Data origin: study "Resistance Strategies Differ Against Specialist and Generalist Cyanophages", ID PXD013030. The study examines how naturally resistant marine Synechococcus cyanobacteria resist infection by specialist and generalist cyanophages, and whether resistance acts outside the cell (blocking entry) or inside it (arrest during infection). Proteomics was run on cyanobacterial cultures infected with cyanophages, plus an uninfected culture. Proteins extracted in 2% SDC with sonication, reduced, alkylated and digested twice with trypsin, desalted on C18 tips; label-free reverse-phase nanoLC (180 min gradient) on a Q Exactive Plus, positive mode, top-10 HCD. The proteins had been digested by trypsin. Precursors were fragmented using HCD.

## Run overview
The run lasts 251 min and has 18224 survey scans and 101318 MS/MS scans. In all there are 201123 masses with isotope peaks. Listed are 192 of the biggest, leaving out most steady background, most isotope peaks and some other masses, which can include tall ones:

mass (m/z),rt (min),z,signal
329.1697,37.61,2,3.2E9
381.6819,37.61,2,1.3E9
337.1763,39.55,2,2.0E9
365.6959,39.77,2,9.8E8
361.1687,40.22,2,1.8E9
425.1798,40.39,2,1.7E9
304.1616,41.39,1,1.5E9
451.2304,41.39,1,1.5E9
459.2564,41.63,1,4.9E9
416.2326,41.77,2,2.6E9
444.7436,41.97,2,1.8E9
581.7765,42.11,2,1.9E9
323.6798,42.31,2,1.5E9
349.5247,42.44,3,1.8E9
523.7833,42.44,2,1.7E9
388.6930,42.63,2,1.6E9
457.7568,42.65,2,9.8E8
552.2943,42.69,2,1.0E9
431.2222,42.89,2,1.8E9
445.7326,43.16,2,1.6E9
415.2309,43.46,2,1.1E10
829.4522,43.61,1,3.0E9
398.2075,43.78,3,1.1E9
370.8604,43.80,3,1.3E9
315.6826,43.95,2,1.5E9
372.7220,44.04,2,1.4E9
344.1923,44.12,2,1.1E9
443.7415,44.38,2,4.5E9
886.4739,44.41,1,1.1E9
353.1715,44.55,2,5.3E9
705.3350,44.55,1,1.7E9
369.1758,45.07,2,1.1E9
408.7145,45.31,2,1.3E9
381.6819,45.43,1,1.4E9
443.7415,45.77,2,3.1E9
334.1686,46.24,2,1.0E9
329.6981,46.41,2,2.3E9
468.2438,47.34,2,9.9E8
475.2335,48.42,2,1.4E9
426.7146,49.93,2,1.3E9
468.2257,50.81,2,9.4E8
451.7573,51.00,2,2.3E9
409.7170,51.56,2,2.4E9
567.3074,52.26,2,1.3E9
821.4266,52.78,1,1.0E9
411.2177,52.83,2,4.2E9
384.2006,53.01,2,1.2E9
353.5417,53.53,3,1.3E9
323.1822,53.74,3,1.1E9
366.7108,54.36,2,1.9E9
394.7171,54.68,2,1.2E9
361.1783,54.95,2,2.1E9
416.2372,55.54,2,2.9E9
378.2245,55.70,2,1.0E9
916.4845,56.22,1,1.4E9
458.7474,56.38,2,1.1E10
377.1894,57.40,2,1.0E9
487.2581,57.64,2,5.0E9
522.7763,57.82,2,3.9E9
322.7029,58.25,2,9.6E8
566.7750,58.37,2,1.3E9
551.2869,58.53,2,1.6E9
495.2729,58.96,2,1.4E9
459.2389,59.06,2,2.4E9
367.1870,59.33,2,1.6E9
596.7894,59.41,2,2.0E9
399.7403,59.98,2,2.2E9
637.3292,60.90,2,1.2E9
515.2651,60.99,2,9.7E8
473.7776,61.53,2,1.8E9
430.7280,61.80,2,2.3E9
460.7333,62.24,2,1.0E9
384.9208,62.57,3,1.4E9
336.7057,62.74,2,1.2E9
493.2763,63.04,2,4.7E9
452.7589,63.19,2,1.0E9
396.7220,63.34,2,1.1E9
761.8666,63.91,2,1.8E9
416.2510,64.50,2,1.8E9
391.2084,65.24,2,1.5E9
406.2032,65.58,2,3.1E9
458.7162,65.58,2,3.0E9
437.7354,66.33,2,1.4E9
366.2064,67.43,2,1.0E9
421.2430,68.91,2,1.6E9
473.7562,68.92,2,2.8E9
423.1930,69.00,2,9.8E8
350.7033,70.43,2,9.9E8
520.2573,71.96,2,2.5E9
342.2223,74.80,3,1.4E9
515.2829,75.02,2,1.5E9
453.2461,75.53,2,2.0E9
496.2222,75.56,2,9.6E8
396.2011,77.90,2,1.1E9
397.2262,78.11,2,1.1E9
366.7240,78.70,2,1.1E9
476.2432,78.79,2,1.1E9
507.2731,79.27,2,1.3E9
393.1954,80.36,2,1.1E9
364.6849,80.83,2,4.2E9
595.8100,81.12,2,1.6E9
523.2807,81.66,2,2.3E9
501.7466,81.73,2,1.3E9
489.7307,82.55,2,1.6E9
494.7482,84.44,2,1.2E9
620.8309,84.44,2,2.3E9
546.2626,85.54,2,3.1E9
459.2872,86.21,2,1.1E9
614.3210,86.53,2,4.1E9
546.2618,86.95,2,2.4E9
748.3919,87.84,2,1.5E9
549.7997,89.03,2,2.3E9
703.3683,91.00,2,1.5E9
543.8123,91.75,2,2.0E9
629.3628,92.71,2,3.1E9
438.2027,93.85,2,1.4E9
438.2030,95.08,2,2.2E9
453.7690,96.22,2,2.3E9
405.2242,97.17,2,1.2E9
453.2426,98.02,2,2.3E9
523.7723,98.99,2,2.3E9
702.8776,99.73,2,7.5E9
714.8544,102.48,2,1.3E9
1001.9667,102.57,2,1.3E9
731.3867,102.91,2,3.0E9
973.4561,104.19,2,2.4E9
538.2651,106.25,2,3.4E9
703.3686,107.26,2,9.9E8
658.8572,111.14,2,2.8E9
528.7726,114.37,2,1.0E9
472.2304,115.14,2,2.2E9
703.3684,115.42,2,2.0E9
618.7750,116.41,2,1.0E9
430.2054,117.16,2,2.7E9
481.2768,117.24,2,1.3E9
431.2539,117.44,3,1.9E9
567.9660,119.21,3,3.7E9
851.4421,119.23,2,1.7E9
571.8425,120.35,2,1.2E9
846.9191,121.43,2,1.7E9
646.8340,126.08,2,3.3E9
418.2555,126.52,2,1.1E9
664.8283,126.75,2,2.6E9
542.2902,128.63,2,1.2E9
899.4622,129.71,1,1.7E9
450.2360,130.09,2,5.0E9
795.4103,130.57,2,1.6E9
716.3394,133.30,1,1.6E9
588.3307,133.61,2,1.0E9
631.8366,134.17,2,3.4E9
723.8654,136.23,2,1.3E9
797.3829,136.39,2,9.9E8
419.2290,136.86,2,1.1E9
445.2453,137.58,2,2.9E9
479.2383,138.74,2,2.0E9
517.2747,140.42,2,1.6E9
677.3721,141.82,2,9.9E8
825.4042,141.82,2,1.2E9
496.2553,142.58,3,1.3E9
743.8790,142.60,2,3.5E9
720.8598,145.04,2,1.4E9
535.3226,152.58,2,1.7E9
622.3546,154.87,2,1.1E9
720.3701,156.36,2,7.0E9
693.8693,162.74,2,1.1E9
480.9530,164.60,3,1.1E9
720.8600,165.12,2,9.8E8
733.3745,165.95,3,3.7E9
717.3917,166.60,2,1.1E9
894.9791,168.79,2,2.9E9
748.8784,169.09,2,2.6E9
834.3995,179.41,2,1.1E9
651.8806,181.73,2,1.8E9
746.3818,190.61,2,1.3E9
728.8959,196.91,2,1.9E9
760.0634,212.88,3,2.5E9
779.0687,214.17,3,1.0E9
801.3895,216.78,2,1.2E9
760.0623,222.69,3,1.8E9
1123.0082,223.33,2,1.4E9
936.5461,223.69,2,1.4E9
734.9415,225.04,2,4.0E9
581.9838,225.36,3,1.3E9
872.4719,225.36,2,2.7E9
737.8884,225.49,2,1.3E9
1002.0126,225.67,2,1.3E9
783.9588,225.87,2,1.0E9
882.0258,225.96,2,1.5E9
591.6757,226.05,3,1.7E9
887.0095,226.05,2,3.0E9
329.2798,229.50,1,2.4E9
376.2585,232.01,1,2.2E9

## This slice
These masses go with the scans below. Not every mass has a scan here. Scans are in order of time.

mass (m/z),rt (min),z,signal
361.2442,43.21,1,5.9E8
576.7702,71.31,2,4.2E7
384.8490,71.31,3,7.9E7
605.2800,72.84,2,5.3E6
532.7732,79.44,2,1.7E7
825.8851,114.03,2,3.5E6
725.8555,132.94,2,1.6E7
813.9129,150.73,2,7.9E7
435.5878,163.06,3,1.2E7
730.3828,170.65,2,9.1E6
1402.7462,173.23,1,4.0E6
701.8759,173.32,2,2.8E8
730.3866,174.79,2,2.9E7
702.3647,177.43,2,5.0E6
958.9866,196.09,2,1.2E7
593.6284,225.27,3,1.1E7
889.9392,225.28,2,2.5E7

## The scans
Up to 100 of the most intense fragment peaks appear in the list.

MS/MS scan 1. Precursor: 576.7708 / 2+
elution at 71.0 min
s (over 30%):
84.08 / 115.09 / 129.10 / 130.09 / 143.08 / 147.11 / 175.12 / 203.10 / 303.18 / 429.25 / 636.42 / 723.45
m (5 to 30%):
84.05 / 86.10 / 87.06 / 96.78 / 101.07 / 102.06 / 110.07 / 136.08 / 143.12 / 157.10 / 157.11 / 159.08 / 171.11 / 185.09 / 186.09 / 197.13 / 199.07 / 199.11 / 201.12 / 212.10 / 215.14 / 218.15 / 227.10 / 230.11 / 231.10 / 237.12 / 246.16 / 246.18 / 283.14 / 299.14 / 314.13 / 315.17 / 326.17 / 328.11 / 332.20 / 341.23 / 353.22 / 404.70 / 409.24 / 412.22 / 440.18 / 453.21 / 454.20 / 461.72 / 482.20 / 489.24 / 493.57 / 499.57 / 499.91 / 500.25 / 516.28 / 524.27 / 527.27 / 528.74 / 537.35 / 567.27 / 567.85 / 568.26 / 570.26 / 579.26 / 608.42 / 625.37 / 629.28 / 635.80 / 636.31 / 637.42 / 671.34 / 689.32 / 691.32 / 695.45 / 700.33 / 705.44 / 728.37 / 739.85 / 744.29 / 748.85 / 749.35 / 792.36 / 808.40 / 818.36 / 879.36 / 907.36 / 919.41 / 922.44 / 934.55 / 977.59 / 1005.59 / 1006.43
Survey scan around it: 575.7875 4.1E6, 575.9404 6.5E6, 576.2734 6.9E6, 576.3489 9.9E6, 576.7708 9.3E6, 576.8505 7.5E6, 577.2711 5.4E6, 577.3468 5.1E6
Sequence: TENHFDYVK
Posterior probability: 0.99
Peak annotations: y1 147.11 | y1-H2O 129.10 | y1-NH3 130.09 | Imm-K-NH3 84.08 | a2 203.10 | b6 744.29 | b2 231.10 | b7 907.36 | y7++ 461.72 | Imm-H 110.07 | Imm-Y 136.08 | y3 409.24 | y5 671.34 | y7 922.44 | b3-NH3 328.11 | y6 808.40 | y2 246.18 | p-NH3++ 568.26 | y6++ 404.70 | Imm-E-H2O 84.05 | b8 1006.43 | Imm-N 87.06 | y4 524.27 | a7 879.36 | a4 454.20 | b4 482.20 | Imm-E 102.06 | y7-NH3++ 453.21

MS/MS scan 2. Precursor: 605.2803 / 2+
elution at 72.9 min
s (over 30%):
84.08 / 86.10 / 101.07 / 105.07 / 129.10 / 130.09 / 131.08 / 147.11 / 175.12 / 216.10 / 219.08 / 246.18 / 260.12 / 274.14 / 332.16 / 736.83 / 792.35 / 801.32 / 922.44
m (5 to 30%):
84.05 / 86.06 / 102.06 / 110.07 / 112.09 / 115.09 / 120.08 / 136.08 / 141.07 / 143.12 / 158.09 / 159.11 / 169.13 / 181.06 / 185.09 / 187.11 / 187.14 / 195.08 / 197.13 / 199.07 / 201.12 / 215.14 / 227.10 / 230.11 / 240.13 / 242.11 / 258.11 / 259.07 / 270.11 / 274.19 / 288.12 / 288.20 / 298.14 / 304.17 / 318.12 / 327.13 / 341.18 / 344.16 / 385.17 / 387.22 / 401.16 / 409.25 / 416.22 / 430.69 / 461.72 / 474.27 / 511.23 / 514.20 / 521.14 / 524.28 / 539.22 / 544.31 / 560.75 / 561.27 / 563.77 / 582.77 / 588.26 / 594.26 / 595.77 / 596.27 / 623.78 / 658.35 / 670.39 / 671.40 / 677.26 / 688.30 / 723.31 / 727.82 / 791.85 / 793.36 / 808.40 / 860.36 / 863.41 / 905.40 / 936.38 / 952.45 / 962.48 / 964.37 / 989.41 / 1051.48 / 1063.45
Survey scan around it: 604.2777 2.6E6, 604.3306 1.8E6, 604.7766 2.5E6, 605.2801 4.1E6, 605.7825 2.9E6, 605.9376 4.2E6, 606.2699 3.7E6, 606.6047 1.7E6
Sequence: [Carbamidomethyl]-TENHFDYVK
Posterior probability: 0.50
Next best: TE[Carbamidomethyl]NHFDYVK, probability 0.25
Same sequence; the site is what is uncertain.
Peak annotations for the first candidate: y1 147.11 | y1-H2O 129.10 | y1-NH3 130.09 | Imm-K-NH3 84.08 | y7 922.44 | a1 131.08 | y2 246.18 | a2 260.12 | b6 801.32 | Imm-Y 136.08 | p-H2O++ 596.27 | b7 964.37 | y3 409.25 | Imm-H 110.07 | b2 288.12 | Imm-E-H2O 84.05 | Imm-F 120.08 | y6 808.40 | b8 1063.45 | b4 539.22 | y8 1051.48 | b2-H2O 270.11 | Imm-E 102.06 | b6++ 401.16 | a7 936.38 | y7++ 461.72 | a4 511.23 | internal NHFD 514.20 | y4 524.28

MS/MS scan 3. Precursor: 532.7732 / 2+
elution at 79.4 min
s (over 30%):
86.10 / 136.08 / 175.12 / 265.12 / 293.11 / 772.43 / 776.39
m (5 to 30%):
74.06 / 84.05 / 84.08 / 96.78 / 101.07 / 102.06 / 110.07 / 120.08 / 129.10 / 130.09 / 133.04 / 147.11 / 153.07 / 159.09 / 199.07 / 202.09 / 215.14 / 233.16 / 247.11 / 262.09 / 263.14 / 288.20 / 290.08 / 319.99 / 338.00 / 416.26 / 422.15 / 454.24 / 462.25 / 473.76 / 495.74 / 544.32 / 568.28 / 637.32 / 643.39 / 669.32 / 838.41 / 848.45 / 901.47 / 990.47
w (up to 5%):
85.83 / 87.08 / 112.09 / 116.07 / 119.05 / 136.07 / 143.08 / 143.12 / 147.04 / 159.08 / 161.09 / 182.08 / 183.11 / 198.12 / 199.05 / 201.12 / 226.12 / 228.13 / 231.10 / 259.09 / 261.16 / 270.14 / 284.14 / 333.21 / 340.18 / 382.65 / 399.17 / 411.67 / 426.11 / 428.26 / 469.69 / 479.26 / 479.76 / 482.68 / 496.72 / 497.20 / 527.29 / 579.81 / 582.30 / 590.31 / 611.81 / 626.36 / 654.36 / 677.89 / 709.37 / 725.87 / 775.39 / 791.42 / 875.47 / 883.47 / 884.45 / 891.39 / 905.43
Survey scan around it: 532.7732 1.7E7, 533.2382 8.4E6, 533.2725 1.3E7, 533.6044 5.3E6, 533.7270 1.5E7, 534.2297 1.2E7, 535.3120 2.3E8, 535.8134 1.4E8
Sequence: YEEVQQLR
Posterior probability: 0.99
Peak annotations: Imm-Y 136.08 | y6 772.43 | a2 265.12 | b2 293.11 | Imm-L/I 86.10 | y1 175.12 | y5 643.39 | y4 544.32 | y7 901.47 | b3 422.15 | y3 416.26 | Imm-E-H2O 84.05 | y2 288.20 | Imm-E 102.06 | Imm-Q 101.07 | internal EE 259.09 | Imm-R-NH3 112.09 | y4-NH3 527.29 | internal VQ 228.13 | y7-H2O 883.47 | y5-NH3 626.36 | internal EE-CO 231.10 | y7-NH3 884.45

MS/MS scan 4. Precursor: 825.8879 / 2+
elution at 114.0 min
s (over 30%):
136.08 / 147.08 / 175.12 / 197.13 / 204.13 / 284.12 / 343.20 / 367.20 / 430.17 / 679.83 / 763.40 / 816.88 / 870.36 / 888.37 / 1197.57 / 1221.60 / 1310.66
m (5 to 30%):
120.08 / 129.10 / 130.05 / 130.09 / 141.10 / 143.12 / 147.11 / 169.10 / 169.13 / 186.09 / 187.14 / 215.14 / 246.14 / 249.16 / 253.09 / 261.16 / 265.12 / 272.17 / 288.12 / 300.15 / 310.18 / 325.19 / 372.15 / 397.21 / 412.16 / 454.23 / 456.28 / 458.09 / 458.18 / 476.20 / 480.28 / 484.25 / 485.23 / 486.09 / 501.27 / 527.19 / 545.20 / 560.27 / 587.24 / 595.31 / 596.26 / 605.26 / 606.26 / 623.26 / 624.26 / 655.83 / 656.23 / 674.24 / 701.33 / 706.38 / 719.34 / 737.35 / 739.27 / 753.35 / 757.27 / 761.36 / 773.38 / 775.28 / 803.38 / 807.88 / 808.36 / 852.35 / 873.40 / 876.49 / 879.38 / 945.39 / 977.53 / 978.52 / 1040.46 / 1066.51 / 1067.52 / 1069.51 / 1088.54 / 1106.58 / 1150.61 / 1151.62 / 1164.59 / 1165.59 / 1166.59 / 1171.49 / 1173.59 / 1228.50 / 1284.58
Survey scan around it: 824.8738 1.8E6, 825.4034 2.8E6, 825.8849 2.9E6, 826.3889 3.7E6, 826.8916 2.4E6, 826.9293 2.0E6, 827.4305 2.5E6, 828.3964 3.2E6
Sequence: unknown

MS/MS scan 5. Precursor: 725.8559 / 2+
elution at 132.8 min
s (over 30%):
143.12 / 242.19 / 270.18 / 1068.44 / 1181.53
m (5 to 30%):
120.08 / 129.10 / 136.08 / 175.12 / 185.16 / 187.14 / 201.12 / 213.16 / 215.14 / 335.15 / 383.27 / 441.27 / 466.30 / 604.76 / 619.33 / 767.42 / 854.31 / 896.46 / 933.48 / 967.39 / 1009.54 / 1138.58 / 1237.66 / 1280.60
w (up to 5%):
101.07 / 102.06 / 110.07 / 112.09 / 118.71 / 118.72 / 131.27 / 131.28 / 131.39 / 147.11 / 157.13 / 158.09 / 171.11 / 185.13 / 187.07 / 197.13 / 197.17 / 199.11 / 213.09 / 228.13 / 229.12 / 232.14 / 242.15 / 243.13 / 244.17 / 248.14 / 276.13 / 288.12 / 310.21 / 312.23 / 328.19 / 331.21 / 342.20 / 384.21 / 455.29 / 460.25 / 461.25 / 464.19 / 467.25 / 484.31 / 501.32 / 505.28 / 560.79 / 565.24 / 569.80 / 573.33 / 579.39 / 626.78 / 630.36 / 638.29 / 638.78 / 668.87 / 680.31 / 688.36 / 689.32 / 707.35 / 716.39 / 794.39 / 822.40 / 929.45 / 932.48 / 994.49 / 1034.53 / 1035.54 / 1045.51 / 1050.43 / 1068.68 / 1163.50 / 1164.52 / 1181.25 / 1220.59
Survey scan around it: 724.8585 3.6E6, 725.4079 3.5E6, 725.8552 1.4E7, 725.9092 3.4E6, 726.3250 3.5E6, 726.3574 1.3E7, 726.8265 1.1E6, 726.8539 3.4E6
Sequence: [Carbamidomethyl]-IVITLEC[Carbamidomethyl]TEC[Carbamidomethyl]R
Posterior probability: 0.40
Next best: [Carbamidomethyl]-LVITLEC[Carbamidomethyl]TEC[Carbamidomethyl]R, probability 0.40
The I/L forms fit the peaks equally well.
Peak annotations for the first candidate: a2 242.19 | a1 143.12 | y9 1181.53 | b2 270.18 | y8 1068.44 | y6 854.31 | y7 967.39 | internal VI-CO 185.16 | internal VI 213.16 | b3 383.27 | y1 175.12 | y10 1280.60 | b4-H2O 466.30 | y2 335.15 | internal IT 215.14 | internal IT-CO 187.14 | y4 565.24 | b4 484.31 | Imm-E 102.06 | b5-H2O 579.39 | Imm-R-NH3 112.09 | y3 464.19 | internal IT-H2O 197.13 | y8-H2O 1050.43 | b1 171.11 | internal LE 243.13 | y1-NH3 158.09

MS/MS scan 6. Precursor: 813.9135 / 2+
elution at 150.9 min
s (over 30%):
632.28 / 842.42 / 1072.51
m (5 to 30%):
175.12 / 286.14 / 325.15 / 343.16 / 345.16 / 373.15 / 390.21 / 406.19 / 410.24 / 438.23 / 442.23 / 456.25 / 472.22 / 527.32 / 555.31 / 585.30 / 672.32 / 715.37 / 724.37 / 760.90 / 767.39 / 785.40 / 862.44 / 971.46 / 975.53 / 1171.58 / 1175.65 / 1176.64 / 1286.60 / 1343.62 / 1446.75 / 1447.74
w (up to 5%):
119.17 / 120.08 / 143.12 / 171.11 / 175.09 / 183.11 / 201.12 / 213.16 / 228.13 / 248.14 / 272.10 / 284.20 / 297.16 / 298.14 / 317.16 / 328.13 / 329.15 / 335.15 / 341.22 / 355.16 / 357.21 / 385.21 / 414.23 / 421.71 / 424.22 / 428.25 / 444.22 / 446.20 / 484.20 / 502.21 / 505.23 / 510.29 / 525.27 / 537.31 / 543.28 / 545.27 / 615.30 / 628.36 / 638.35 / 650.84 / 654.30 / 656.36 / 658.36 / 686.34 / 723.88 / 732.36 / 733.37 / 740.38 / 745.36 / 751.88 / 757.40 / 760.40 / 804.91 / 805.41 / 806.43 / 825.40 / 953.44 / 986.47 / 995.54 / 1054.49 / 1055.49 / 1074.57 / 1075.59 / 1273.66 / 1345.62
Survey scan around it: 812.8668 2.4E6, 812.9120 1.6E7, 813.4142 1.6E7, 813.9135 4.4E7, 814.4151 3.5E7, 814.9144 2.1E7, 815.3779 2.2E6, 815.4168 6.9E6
Sequence: LGIGDVTEPLPQ[Deamidated]AC[Carbamidomethyl]R
Posterior probability: 0.98
Peak annotations: y7 842.42 | y9 1072.51 | y5 632.28 | y8 971.46 | y12 1343.62 | y10 1171.58 | b5 456.25 | b5-H2O 438.23 | a6 527.32 | internal GIGD 343.16 | b8-H2O 767.39 | y11 1286.60 | y12++ 672.32 | b8 785.40 | y1 175.12 | y3 406.19 | b6 555.31 | internal IGD 286.14 | p-H2O++ iso1 805.41 | b10 995.54 | b2 171.11 | b6-H2O 537.31 | y8-H2O 953.44 | b7 656.36 | y6 745.36 | b7-H2O 638.35 | a8 757.40 | a2 143.12 | b4 341.22 | p-H2O++ 804.91 | internal VT-H2O 183.11 | y2 335.15 | b3 284.20 | internal GIG 228.13 | y7++ 421.71 | internal PQ[Deamidated]A 298.14 | a5 428.25 | a7 628.36 | internal IGDV 385.21 | y9-H2O iso1 1055.49 | y9-H2O 1054.49 | internal VT 201.12

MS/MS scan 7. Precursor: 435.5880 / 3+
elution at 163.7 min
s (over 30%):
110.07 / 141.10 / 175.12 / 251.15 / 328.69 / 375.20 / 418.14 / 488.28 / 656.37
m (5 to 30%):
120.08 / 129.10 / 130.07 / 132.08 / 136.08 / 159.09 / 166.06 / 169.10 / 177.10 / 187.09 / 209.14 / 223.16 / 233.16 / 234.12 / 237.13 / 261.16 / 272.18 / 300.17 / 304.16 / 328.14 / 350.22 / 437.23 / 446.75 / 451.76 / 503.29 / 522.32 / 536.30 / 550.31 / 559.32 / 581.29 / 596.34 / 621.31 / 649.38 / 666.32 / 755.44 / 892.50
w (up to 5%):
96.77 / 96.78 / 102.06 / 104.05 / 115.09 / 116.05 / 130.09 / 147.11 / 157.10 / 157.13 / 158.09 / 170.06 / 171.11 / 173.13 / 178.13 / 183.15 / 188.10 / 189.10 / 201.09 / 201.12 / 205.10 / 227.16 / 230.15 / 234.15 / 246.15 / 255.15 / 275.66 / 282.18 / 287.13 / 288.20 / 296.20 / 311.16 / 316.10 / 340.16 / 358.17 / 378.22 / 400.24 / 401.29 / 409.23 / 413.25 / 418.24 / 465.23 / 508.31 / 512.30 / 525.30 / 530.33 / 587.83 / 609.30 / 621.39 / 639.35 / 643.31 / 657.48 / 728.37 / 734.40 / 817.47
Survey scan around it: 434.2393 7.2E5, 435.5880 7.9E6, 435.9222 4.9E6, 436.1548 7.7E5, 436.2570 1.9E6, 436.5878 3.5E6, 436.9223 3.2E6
Sequence: IFAAFPR[Methyl]LAER
Posterior probability: 0.85
Peak annotations: y1 175.12 | y3 375.20 | y4 488.28 | Imm-F 120.08 | y6 755.44 | b5 550.31 | a2 233.16 | y7++ 451.76 | y2 304.16 | b2 261.16 | y10++ 596.34 | b7 817.47 | b7++ 409.23 | y1-NH3 158.09 | Imm-E 102.06 | y3-NH3 358.17 | b7-H2O++ 400.24 | y10-NH3++ 587.83 | y2-NH3 287.13 | y3++ 188.10

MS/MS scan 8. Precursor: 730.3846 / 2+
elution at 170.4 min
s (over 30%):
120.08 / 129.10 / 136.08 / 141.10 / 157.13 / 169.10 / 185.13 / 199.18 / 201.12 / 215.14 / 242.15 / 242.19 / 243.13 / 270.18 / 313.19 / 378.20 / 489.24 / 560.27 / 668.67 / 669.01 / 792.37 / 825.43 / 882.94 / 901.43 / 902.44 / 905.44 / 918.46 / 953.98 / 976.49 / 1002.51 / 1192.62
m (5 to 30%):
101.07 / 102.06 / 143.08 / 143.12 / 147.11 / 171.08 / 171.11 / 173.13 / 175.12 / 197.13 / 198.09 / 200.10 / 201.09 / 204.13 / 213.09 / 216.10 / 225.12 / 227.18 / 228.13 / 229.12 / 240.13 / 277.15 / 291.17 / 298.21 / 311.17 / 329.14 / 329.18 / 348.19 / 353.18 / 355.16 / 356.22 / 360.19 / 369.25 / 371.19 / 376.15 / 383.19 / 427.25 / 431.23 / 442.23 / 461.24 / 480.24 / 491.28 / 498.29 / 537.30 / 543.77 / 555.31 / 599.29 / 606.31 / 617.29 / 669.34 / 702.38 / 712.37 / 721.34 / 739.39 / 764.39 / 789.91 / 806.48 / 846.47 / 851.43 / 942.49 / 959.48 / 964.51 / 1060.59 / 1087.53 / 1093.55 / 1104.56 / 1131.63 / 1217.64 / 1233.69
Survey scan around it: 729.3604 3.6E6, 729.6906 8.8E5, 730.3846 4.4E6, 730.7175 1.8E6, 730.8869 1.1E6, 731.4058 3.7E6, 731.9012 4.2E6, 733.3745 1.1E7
Sequence: none found

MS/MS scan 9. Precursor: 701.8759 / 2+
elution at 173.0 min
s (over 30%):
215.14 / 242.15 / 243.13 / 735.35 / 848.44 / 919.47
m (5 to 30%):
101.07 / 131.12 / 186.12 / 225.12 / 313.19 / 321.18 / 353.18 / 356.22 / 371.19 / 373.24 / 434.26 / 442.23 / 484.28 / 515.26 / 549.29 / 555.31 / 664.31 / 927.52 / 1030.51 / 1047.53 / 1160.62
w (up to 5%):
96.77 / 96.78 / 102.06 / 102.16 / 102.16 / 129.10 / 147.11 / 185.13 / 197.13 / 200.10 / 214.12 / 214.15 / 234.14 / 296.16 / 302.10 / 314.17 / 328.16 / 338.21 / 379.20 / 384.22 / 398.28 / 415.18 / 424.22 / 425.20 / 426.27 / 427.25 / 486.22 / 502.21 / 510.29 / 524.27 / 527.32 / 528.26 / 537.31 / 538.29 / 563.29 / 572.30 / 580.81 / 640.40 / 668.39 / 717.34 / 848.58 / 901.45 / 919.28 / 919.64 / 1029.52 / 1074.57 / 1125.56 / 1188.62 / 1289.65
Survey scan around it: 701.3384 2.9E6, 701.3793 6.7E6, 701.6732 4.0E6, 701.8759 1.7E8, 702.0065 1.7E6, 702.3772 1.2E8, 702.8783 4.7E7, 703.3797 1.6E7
Sequence: LEIQALADDVTSK
Posterior probability: 0.99
Peak annotations: b2 243.13 | y9 919.47 | y7 735.35 | y8 848.44 | a2 215.14 | internal IQ 242.15 | y10 1047.53 | y11 1160.62 | b3 356.22 | internal IQA 313.19 | y6 664.31 | y10-NH3 1030.51 | b5 555.31 | y5 549.29 | y10-H2O++ 515.26 | internal EIQA 442.23 | y4 434.26 | b2-H2O 225.12 | internal EIQ 371.19 | internal EIQ-H2O 353.18 | b4 484.28 | Imm-Q 101.07 | y2 234.14 | y10-H2O 1029.52 | a5 527.32 | internal QA 200.10 | internal IQAL 426.27 | b5-NH3 538.29 | internal AL 185.13 | b5-H2O 537.31 | y1 147.11 | y11++ 580.81 | b6 668.39 | internal LADD 415.18 | y12 1289.65 | y10++ 524.27 | a6 640.40 | y11-NH3++ 572.30 | internal IQ-CO 214.15 | internal ADD 302.10 | y1-H2O 129.10 | y7-H2O 717.34 | Imm-E 102.06 | b3-H2O 338.21 | internal QALA 384.22

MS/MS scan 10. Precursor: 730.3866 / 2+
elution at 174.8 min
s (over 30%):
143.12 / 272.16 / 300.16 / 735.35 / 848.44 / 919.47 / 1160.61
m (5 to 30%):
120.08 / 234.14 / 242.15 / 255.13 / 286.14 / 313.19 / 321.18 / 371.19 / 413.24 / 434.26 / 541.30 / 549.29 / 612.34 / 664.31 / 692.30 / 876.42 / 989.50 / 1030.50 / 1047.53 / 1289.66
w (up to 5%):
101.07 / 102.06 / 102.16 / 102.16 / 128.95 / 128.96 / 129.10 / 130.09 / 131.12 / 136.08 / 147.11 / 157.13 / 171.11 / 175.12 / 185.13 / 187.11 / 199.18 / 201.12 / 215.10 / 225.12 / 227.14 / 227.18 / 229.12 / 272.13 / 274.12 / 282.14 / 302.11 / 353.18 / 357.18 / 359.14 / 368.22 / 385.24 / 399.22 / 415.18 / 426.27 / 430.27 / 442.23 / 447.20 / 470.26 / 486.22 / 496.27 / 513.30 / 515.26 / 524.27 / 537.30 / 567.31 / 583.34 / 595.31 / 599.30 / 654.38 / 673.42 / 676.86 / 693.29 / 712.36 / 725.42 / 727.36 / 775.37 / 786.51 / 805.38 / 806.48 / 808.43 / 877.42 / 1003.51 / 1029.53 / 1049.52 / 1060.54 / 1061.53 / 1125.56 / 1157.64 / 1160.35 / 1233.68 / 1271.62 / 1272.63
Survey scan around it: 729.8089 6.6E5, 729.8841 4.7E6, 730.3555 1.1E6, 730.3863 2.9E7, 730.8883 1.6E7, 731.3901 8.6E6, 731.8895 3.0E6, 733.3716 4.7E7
Compared with scan 9, the neutral mass is about 57.02 Da heavier. Shared peaks include that scan's y6, y7, y8, y9, y10, y10++, y11 and y12. Moved by the same mass: scan 9's b2 to 300.16, b3 to 413.24, b4 to 541.30, b5 to 612.34, b6 to 725.42.
Sequence: [Carbamidomethyl]-LEIQALADDVTSK
Posterior probability: 0.85
Peak annotations: a1 143.12 | b2 300.16 | a2 272.16 | y9 919.47 | y11 1160.61 | y7 735.35 | y8 848.44 | y10 1047.53 | b3 413.24 | b5 612.34 | b4 541.30 | y10-NH3 1030.50 | y6 664.31 | y12 1289.66 | y5 549.29 | y4 434.26 | internal IQA 313.19 | internal IQ 242.15 | internal EIQ 371.19 | y2 234.14 | y10-H2O 1029.53 | internal DV 215.10 | y1 147.11 | y1-H2O 129.10 | internal AL 185.13 | internal EIQA 442.23 | Imm-Q 101.07 | y12-NH3 1272.63 | internal EIQ-H2O 353.18 | internal LADD 415.18 | b5-NH3 595.31 | a4 513.30 | b1 171.11 | y1-NH3 130.09 | Imm-E 102.06 | internal IQAL 426.27 | b2-H2O 282.14 | y10-H2O++ 515.26 | internal VT 201.12 | a3 385.24 | y10++ 524.27 | internal AL-CO 157.13 | internal DV-CO 187.11 | b6 725.42

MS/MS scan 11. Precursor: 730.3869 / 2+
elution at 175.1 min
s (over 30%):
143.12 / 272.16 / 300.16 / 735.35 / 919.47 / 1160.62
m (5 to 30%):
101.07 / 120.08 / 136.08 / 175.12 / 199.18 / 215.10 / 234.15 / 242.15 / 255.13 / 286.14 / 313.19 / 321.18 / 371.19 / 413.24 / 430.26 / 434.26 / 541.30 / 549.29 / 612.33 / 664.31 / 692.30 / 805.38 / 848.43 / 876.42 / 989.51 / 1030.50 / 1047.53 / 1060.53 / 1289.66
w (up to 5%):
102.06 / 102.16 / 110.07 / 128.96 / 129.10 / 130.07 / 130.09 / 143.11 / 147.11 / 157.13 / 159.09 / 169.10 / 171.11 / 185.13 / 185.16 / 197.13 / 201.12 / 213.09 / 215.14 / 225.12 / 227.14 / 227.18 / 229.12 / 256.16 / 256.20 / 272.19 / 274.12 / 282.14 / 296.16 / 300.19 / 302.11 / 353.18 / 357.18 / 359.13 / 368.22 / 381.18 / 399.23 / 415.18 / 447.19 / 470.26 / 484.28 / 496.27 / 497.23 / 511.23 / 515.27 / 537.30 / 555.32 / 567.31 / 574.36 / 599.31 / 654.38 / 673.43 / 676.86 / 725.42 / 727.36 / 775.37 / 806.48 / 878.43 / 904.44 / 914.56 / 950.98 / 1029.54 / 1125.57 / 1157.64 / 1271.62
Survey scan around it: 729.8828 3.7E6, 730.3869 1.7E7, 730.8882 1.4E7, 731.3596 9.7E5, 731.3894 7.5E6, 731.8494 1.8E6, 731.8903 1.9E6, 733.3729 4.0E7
Same precursor as scan 10 and at about the same time. Recurring here: scan 10's y5, y6, y7, y8, y9, y10, y11 and y12.
Sequence: [Carbamidomethyl]-LEIQALADDVTSK
Posterior probability: 0.90
Peak annotations: a1 143.12 | b2 300.16 | a2 272.16 | y11 1160.62 | y9 919.47 | y7 735.35 | y8 848.43 | b3 413.24 | y10 1047.53 | b5 612.33 | y10-NH3 1030.50 | b4 541.30 | y12 1289.66 | y5 549.29 | internal EIQ 371.19 | y6 664.31 | internal IQ 242.15 | internal IQA 313.19 | y4 434.26 | internal DV 215.10 | Imm-Q 101.07 | y2 234.15 | y1-H2O 129.10 | internal VT 201.12 | internal ALA 256.16 | b6 725.42 | internal AL 185.13 | internal EIQ-H2O 353.18 | y1 147.11 | b10 1125.57 | y10-H2O++ 515.27 | y1-NH3 130.09 | internal AL-CO 157.13 | internal LADD 415.18 | Imm-E 102.06 | b2-H2O 282.14 | b1 171.11

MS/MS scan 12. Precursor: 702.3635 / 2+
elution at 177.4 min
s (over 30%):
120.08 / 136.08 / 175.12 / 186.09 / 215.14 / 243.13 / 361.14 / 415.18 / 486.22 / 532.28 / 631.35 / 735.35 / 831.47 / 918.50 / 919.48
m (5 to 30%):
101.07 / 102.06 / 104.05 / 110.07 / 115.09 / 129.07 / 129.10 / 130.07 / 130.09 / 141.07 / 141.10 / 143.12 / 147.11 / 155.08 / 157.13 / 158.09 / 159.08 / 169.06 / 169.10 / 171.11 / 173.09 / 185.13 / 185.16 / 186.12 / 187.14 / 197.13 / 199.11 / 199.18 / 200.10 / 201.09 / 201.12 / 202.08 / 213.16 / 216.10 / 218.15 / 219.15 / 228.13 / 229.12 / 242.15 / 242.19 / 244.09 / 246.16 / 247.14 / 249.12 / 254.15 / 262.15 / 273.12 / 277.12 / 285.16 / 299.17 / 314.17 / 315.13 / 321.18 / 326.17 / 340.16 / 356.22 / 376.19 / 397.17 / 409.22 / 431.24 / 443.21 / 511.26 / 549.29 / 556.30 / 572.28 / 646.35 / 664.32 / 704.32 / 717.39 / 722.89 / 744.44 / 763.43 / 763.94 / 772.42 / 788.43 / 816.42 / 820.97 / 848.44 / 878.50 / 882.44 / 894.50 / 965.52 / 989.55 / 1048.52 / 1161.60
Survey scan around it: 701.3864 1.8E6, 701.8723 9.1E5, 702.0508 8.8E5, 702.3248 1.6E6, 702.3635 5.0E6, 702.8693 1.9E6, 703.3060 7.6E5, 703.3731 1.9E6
Compared with scan 9, this peptide measures about 0.98 Da heavier. Shared peaks include that scan's b2, b3, y1, y5, y6, y7, y8 and y9. Shifted by that mass: that scan's b5 to 556.30, y10 to 1048.52, y11 to 1161.60.
Sequence: LEIQ[Deamidated]ALADDVTSK
Posterior probability: 0.90
Peak annotations: b2 243.13 | a2 215.14 | y9 919.48 | y7 735.35 | internal LADD 415.18 | y1-H2O 129.10 | y8 848.44 | y11 1161.60 | y10 1048.52 | Imm-E 102.06 | b3 356.22 | y1 147.11 | y6 664.32 | internal IQ[Deamidated]A 314.17 | y5 549.29 | y1-NH3 130.09 | b5 556.30 | internal EIQ[Deamidated]A 443.21

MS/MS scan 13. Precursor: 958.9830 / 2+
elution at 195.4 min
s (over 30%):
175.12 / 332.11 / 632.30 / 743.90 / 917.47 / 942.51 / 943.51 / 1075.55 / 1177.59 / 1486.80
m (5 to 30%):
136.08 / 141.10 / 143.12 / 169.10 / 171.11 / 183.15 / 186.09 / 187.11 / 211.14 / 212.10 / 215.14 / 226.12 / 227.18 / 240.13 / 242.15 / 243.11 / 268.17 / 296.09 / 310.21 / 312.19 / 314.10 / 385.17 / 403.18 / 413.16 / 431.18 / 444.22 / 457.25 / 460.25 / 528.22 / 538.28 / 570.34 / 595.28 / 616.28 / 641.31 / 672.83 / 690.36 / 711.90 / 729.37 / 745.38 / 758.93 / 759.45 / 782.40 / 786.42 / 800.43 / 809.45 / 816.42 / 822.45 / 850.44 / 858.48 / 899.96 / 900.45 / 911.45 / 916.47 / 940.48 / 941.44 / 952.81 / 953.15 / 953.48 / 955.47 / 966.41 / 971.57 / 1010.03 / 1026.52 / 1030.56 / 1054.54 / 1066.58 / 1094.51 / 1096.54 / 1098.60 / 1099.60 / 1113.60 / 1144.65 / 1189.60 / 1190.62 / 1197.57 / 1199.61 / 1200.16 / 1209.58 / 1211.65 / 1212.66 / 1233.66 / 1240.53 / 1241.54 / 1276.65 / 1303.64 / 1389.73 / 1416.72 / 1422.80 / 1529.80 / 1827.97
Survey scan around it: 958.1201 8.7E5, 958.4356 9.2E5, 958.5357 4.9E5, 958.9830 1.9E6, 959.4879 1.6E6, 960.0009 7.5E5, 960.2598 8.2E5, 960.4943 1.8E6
Sequence: ESDVPIVM[Oxidation]LTALGDVADR
Posterior probability: 0.99
Peak annotations: y14++ 743.90 | y14 1486.80 | b3 332.11 | y1 175.12 | y6 632.30 | y11 1177.59 | y9 917.47 | y12 1276.65 | y8 816.42 | b3-H2O 314.10 | y14-CH4SO 1422.80 | y10 1030.56 | y7 745.38 | y12-CH4SO 1212.66 | a4 403.18 | internal VPI 310.21 | internal PIVM[Oxidation] 457.25 | b4 431.18 | y4 460.25 | y9-NH3 900.45 | b6 641.31 | y13 1389.73 | internal ALG 242.15 | y14-CH4SO++ 711.90 | b4-H2O 413.16 | b5 528.22

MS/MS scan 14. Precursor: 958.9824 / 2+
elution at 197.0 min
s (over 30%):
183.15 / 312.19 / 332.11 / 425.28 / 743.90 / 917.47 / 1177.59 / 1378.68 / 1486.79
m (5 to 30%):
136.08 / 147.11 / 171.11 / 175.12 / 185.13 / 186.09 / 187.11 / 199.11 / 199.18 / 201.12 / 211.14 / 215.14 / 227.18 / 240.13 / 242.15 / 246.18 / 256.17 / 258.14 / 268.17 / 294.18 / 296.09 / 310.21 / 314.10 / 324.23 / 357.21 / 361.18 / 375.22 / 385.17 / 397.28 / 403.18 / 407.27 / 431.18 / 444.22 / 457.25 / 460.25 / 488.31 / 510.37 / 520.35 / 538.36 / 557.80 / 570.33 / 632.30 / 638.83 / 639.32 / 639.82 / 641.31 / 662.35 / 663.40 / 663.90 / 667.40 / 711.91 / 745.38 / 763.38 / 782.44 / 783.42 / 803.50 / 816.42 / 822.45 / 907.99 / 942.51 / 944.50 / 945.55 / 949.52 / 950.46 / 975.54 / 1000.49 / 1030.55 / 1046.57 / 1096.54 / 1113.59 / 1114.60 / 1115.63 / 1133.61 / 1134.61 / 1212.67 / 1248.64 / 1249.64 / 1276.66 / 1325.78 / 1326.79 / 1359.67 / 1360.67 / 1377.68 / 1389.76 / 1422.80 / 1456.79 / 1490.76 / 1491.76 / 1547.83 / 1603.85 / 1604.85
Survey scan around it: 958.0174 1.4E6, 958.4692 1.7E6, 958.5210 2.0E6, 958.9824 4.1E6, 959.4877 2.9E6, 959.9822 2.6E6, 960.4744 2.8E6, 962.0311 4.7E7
Same precursor as scan 13, but 2 min later. Recurring here: that scan's y7, y8, y9, y10, y11, y12, y14 and y14++.
Sequence: ESDVPIVM[Oxidation]LTALGDVADR
Posterior probability: 0.99
Peak annotations: y14++ 743.90 | y14 1486.79 | b3 332.11 | y9 917.47 | y11 1177.59 | y6 632.30 | y1 175.12 | y14-CH4SO 1422.80 | y10 1030.55 | y12 1276.66 | y8 816.42 | b3-H2O 314.10 | a4 403.18 | y7 745.38 | b4 431.18 | internal VPI 310.21 | y4 460.25 | y11-CH4SO iso1 1114.60 | internal PIVM[Oxidation] 457.25 | y11-CH4SO 1113.59 | internal PIVM[Oxidation]L 570.33 | b6 641.31 | internal ALG 242.15 | y12++ 638.83 | y3 361.18 | y14-CH4SO++ 711.91 | b9 1000.49

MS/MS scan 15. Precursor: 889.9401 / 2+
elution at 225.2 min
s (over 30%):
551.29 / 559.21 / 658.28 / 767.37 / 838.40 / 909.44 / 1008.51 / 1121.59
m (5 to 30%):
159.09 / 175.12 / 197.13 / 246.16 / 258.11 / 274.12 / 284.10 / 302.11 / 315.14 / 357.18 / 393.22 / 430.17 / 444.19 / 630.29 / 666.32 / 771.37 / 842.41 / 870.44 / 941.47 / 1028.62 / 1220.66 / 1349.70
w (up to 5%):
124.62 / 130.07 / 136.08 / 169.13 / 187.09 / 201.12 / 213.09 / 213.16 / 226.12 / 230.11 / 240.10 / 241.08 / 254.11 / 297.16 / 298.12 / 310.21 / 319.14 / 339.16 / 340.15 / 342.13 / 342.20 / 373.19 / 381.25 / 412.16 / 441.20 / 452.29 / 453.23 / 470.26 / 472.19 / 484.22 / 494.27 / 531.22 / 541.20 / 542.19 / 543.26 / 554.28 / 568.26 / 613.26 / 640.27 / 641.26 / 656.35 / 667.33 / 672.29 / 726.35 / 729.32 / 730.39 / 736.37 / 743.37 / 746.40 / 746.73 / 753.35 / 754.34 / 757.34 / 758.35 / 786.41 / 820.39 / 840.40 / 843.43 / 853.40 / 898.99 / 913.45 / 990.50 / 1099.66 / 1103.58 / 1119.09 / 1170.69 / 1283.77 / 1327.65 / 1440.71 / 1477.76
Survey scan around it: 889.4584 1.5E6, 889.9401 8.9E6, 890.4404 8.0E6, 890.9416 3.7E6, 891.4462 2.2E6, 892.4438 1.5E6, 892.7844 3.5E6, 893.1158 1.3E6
Sequence: unidentified

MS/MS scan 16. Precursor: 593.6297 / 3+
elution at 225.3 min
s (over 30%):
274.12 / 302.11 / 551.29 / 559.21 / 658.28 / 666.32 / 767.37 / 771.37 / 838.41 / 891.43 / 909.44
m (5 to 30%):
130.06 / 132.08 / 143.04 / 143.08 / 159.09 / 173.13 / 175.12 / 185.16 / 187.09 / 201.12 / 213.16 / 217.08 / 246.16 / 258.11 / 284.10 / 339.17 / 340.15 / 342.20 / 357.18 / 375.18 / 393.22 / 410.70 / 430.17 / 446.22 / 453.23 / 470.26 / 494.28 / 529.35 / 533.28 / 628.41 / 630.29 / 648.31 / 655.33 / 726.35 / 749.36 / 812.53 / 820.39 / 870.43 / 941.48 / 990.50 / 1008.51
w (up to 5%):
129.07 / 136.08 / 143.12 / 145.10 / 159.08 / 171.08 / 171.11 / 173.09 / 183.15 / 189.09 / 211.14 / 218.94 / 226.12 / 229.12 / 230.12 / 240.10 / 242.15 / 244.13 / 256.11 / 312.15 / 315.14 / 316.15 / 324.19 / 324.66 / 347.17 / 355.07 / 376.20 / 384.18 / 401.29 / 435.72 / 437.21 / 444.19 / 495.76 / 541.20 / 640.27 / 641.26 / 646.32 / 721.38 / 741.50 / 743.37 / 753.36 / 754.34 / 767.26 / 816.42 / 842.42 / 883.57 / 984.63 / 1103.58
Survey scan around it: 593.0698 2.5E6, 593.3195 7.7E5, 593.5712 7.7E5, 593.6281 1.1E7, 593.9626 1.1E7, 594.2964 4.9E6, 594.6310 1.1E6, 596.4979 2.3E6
Sequence: unknown

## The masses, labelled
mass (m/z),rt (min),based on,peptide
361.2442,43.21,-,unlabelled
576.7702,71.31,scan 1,TENHFDYVK
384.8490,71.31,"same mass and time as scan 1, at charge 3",TENHFDYVK
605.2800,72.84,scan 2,[Carbamidomethyl]-TENHFDYVK (only a guess)
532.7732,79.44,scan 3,YEEVQQLR
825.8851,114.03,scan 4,unlabelled
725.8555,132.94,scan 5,[Carbamidomethyl]-IVITLEC[Carbamidomethyl]TEC[Carbamidomethyl]R (I or L uncertain)
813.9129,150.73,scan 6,LGIGDVTEPLPQ[Deamidated]AC[Carbamidomethyl]R
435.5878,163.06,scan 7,IFAAFPR[Methyl]LAER
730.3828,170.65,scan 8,unlabelled
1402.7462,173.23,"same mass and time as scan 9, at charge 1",LEIQALADDVTSK
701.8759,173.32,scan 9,LEIQALADDVTSK
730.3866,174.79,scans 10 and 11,[Carbamidomethyl]-LEIQALADDVTSK
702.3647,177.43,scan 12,LEIQ[Deamidated]ALADDVTSK
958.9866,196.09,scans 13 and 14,ESDVPIVM[Oxidation]LTALGDVADR
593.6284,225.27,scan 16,unlabelled
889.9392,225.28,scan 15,unlabelled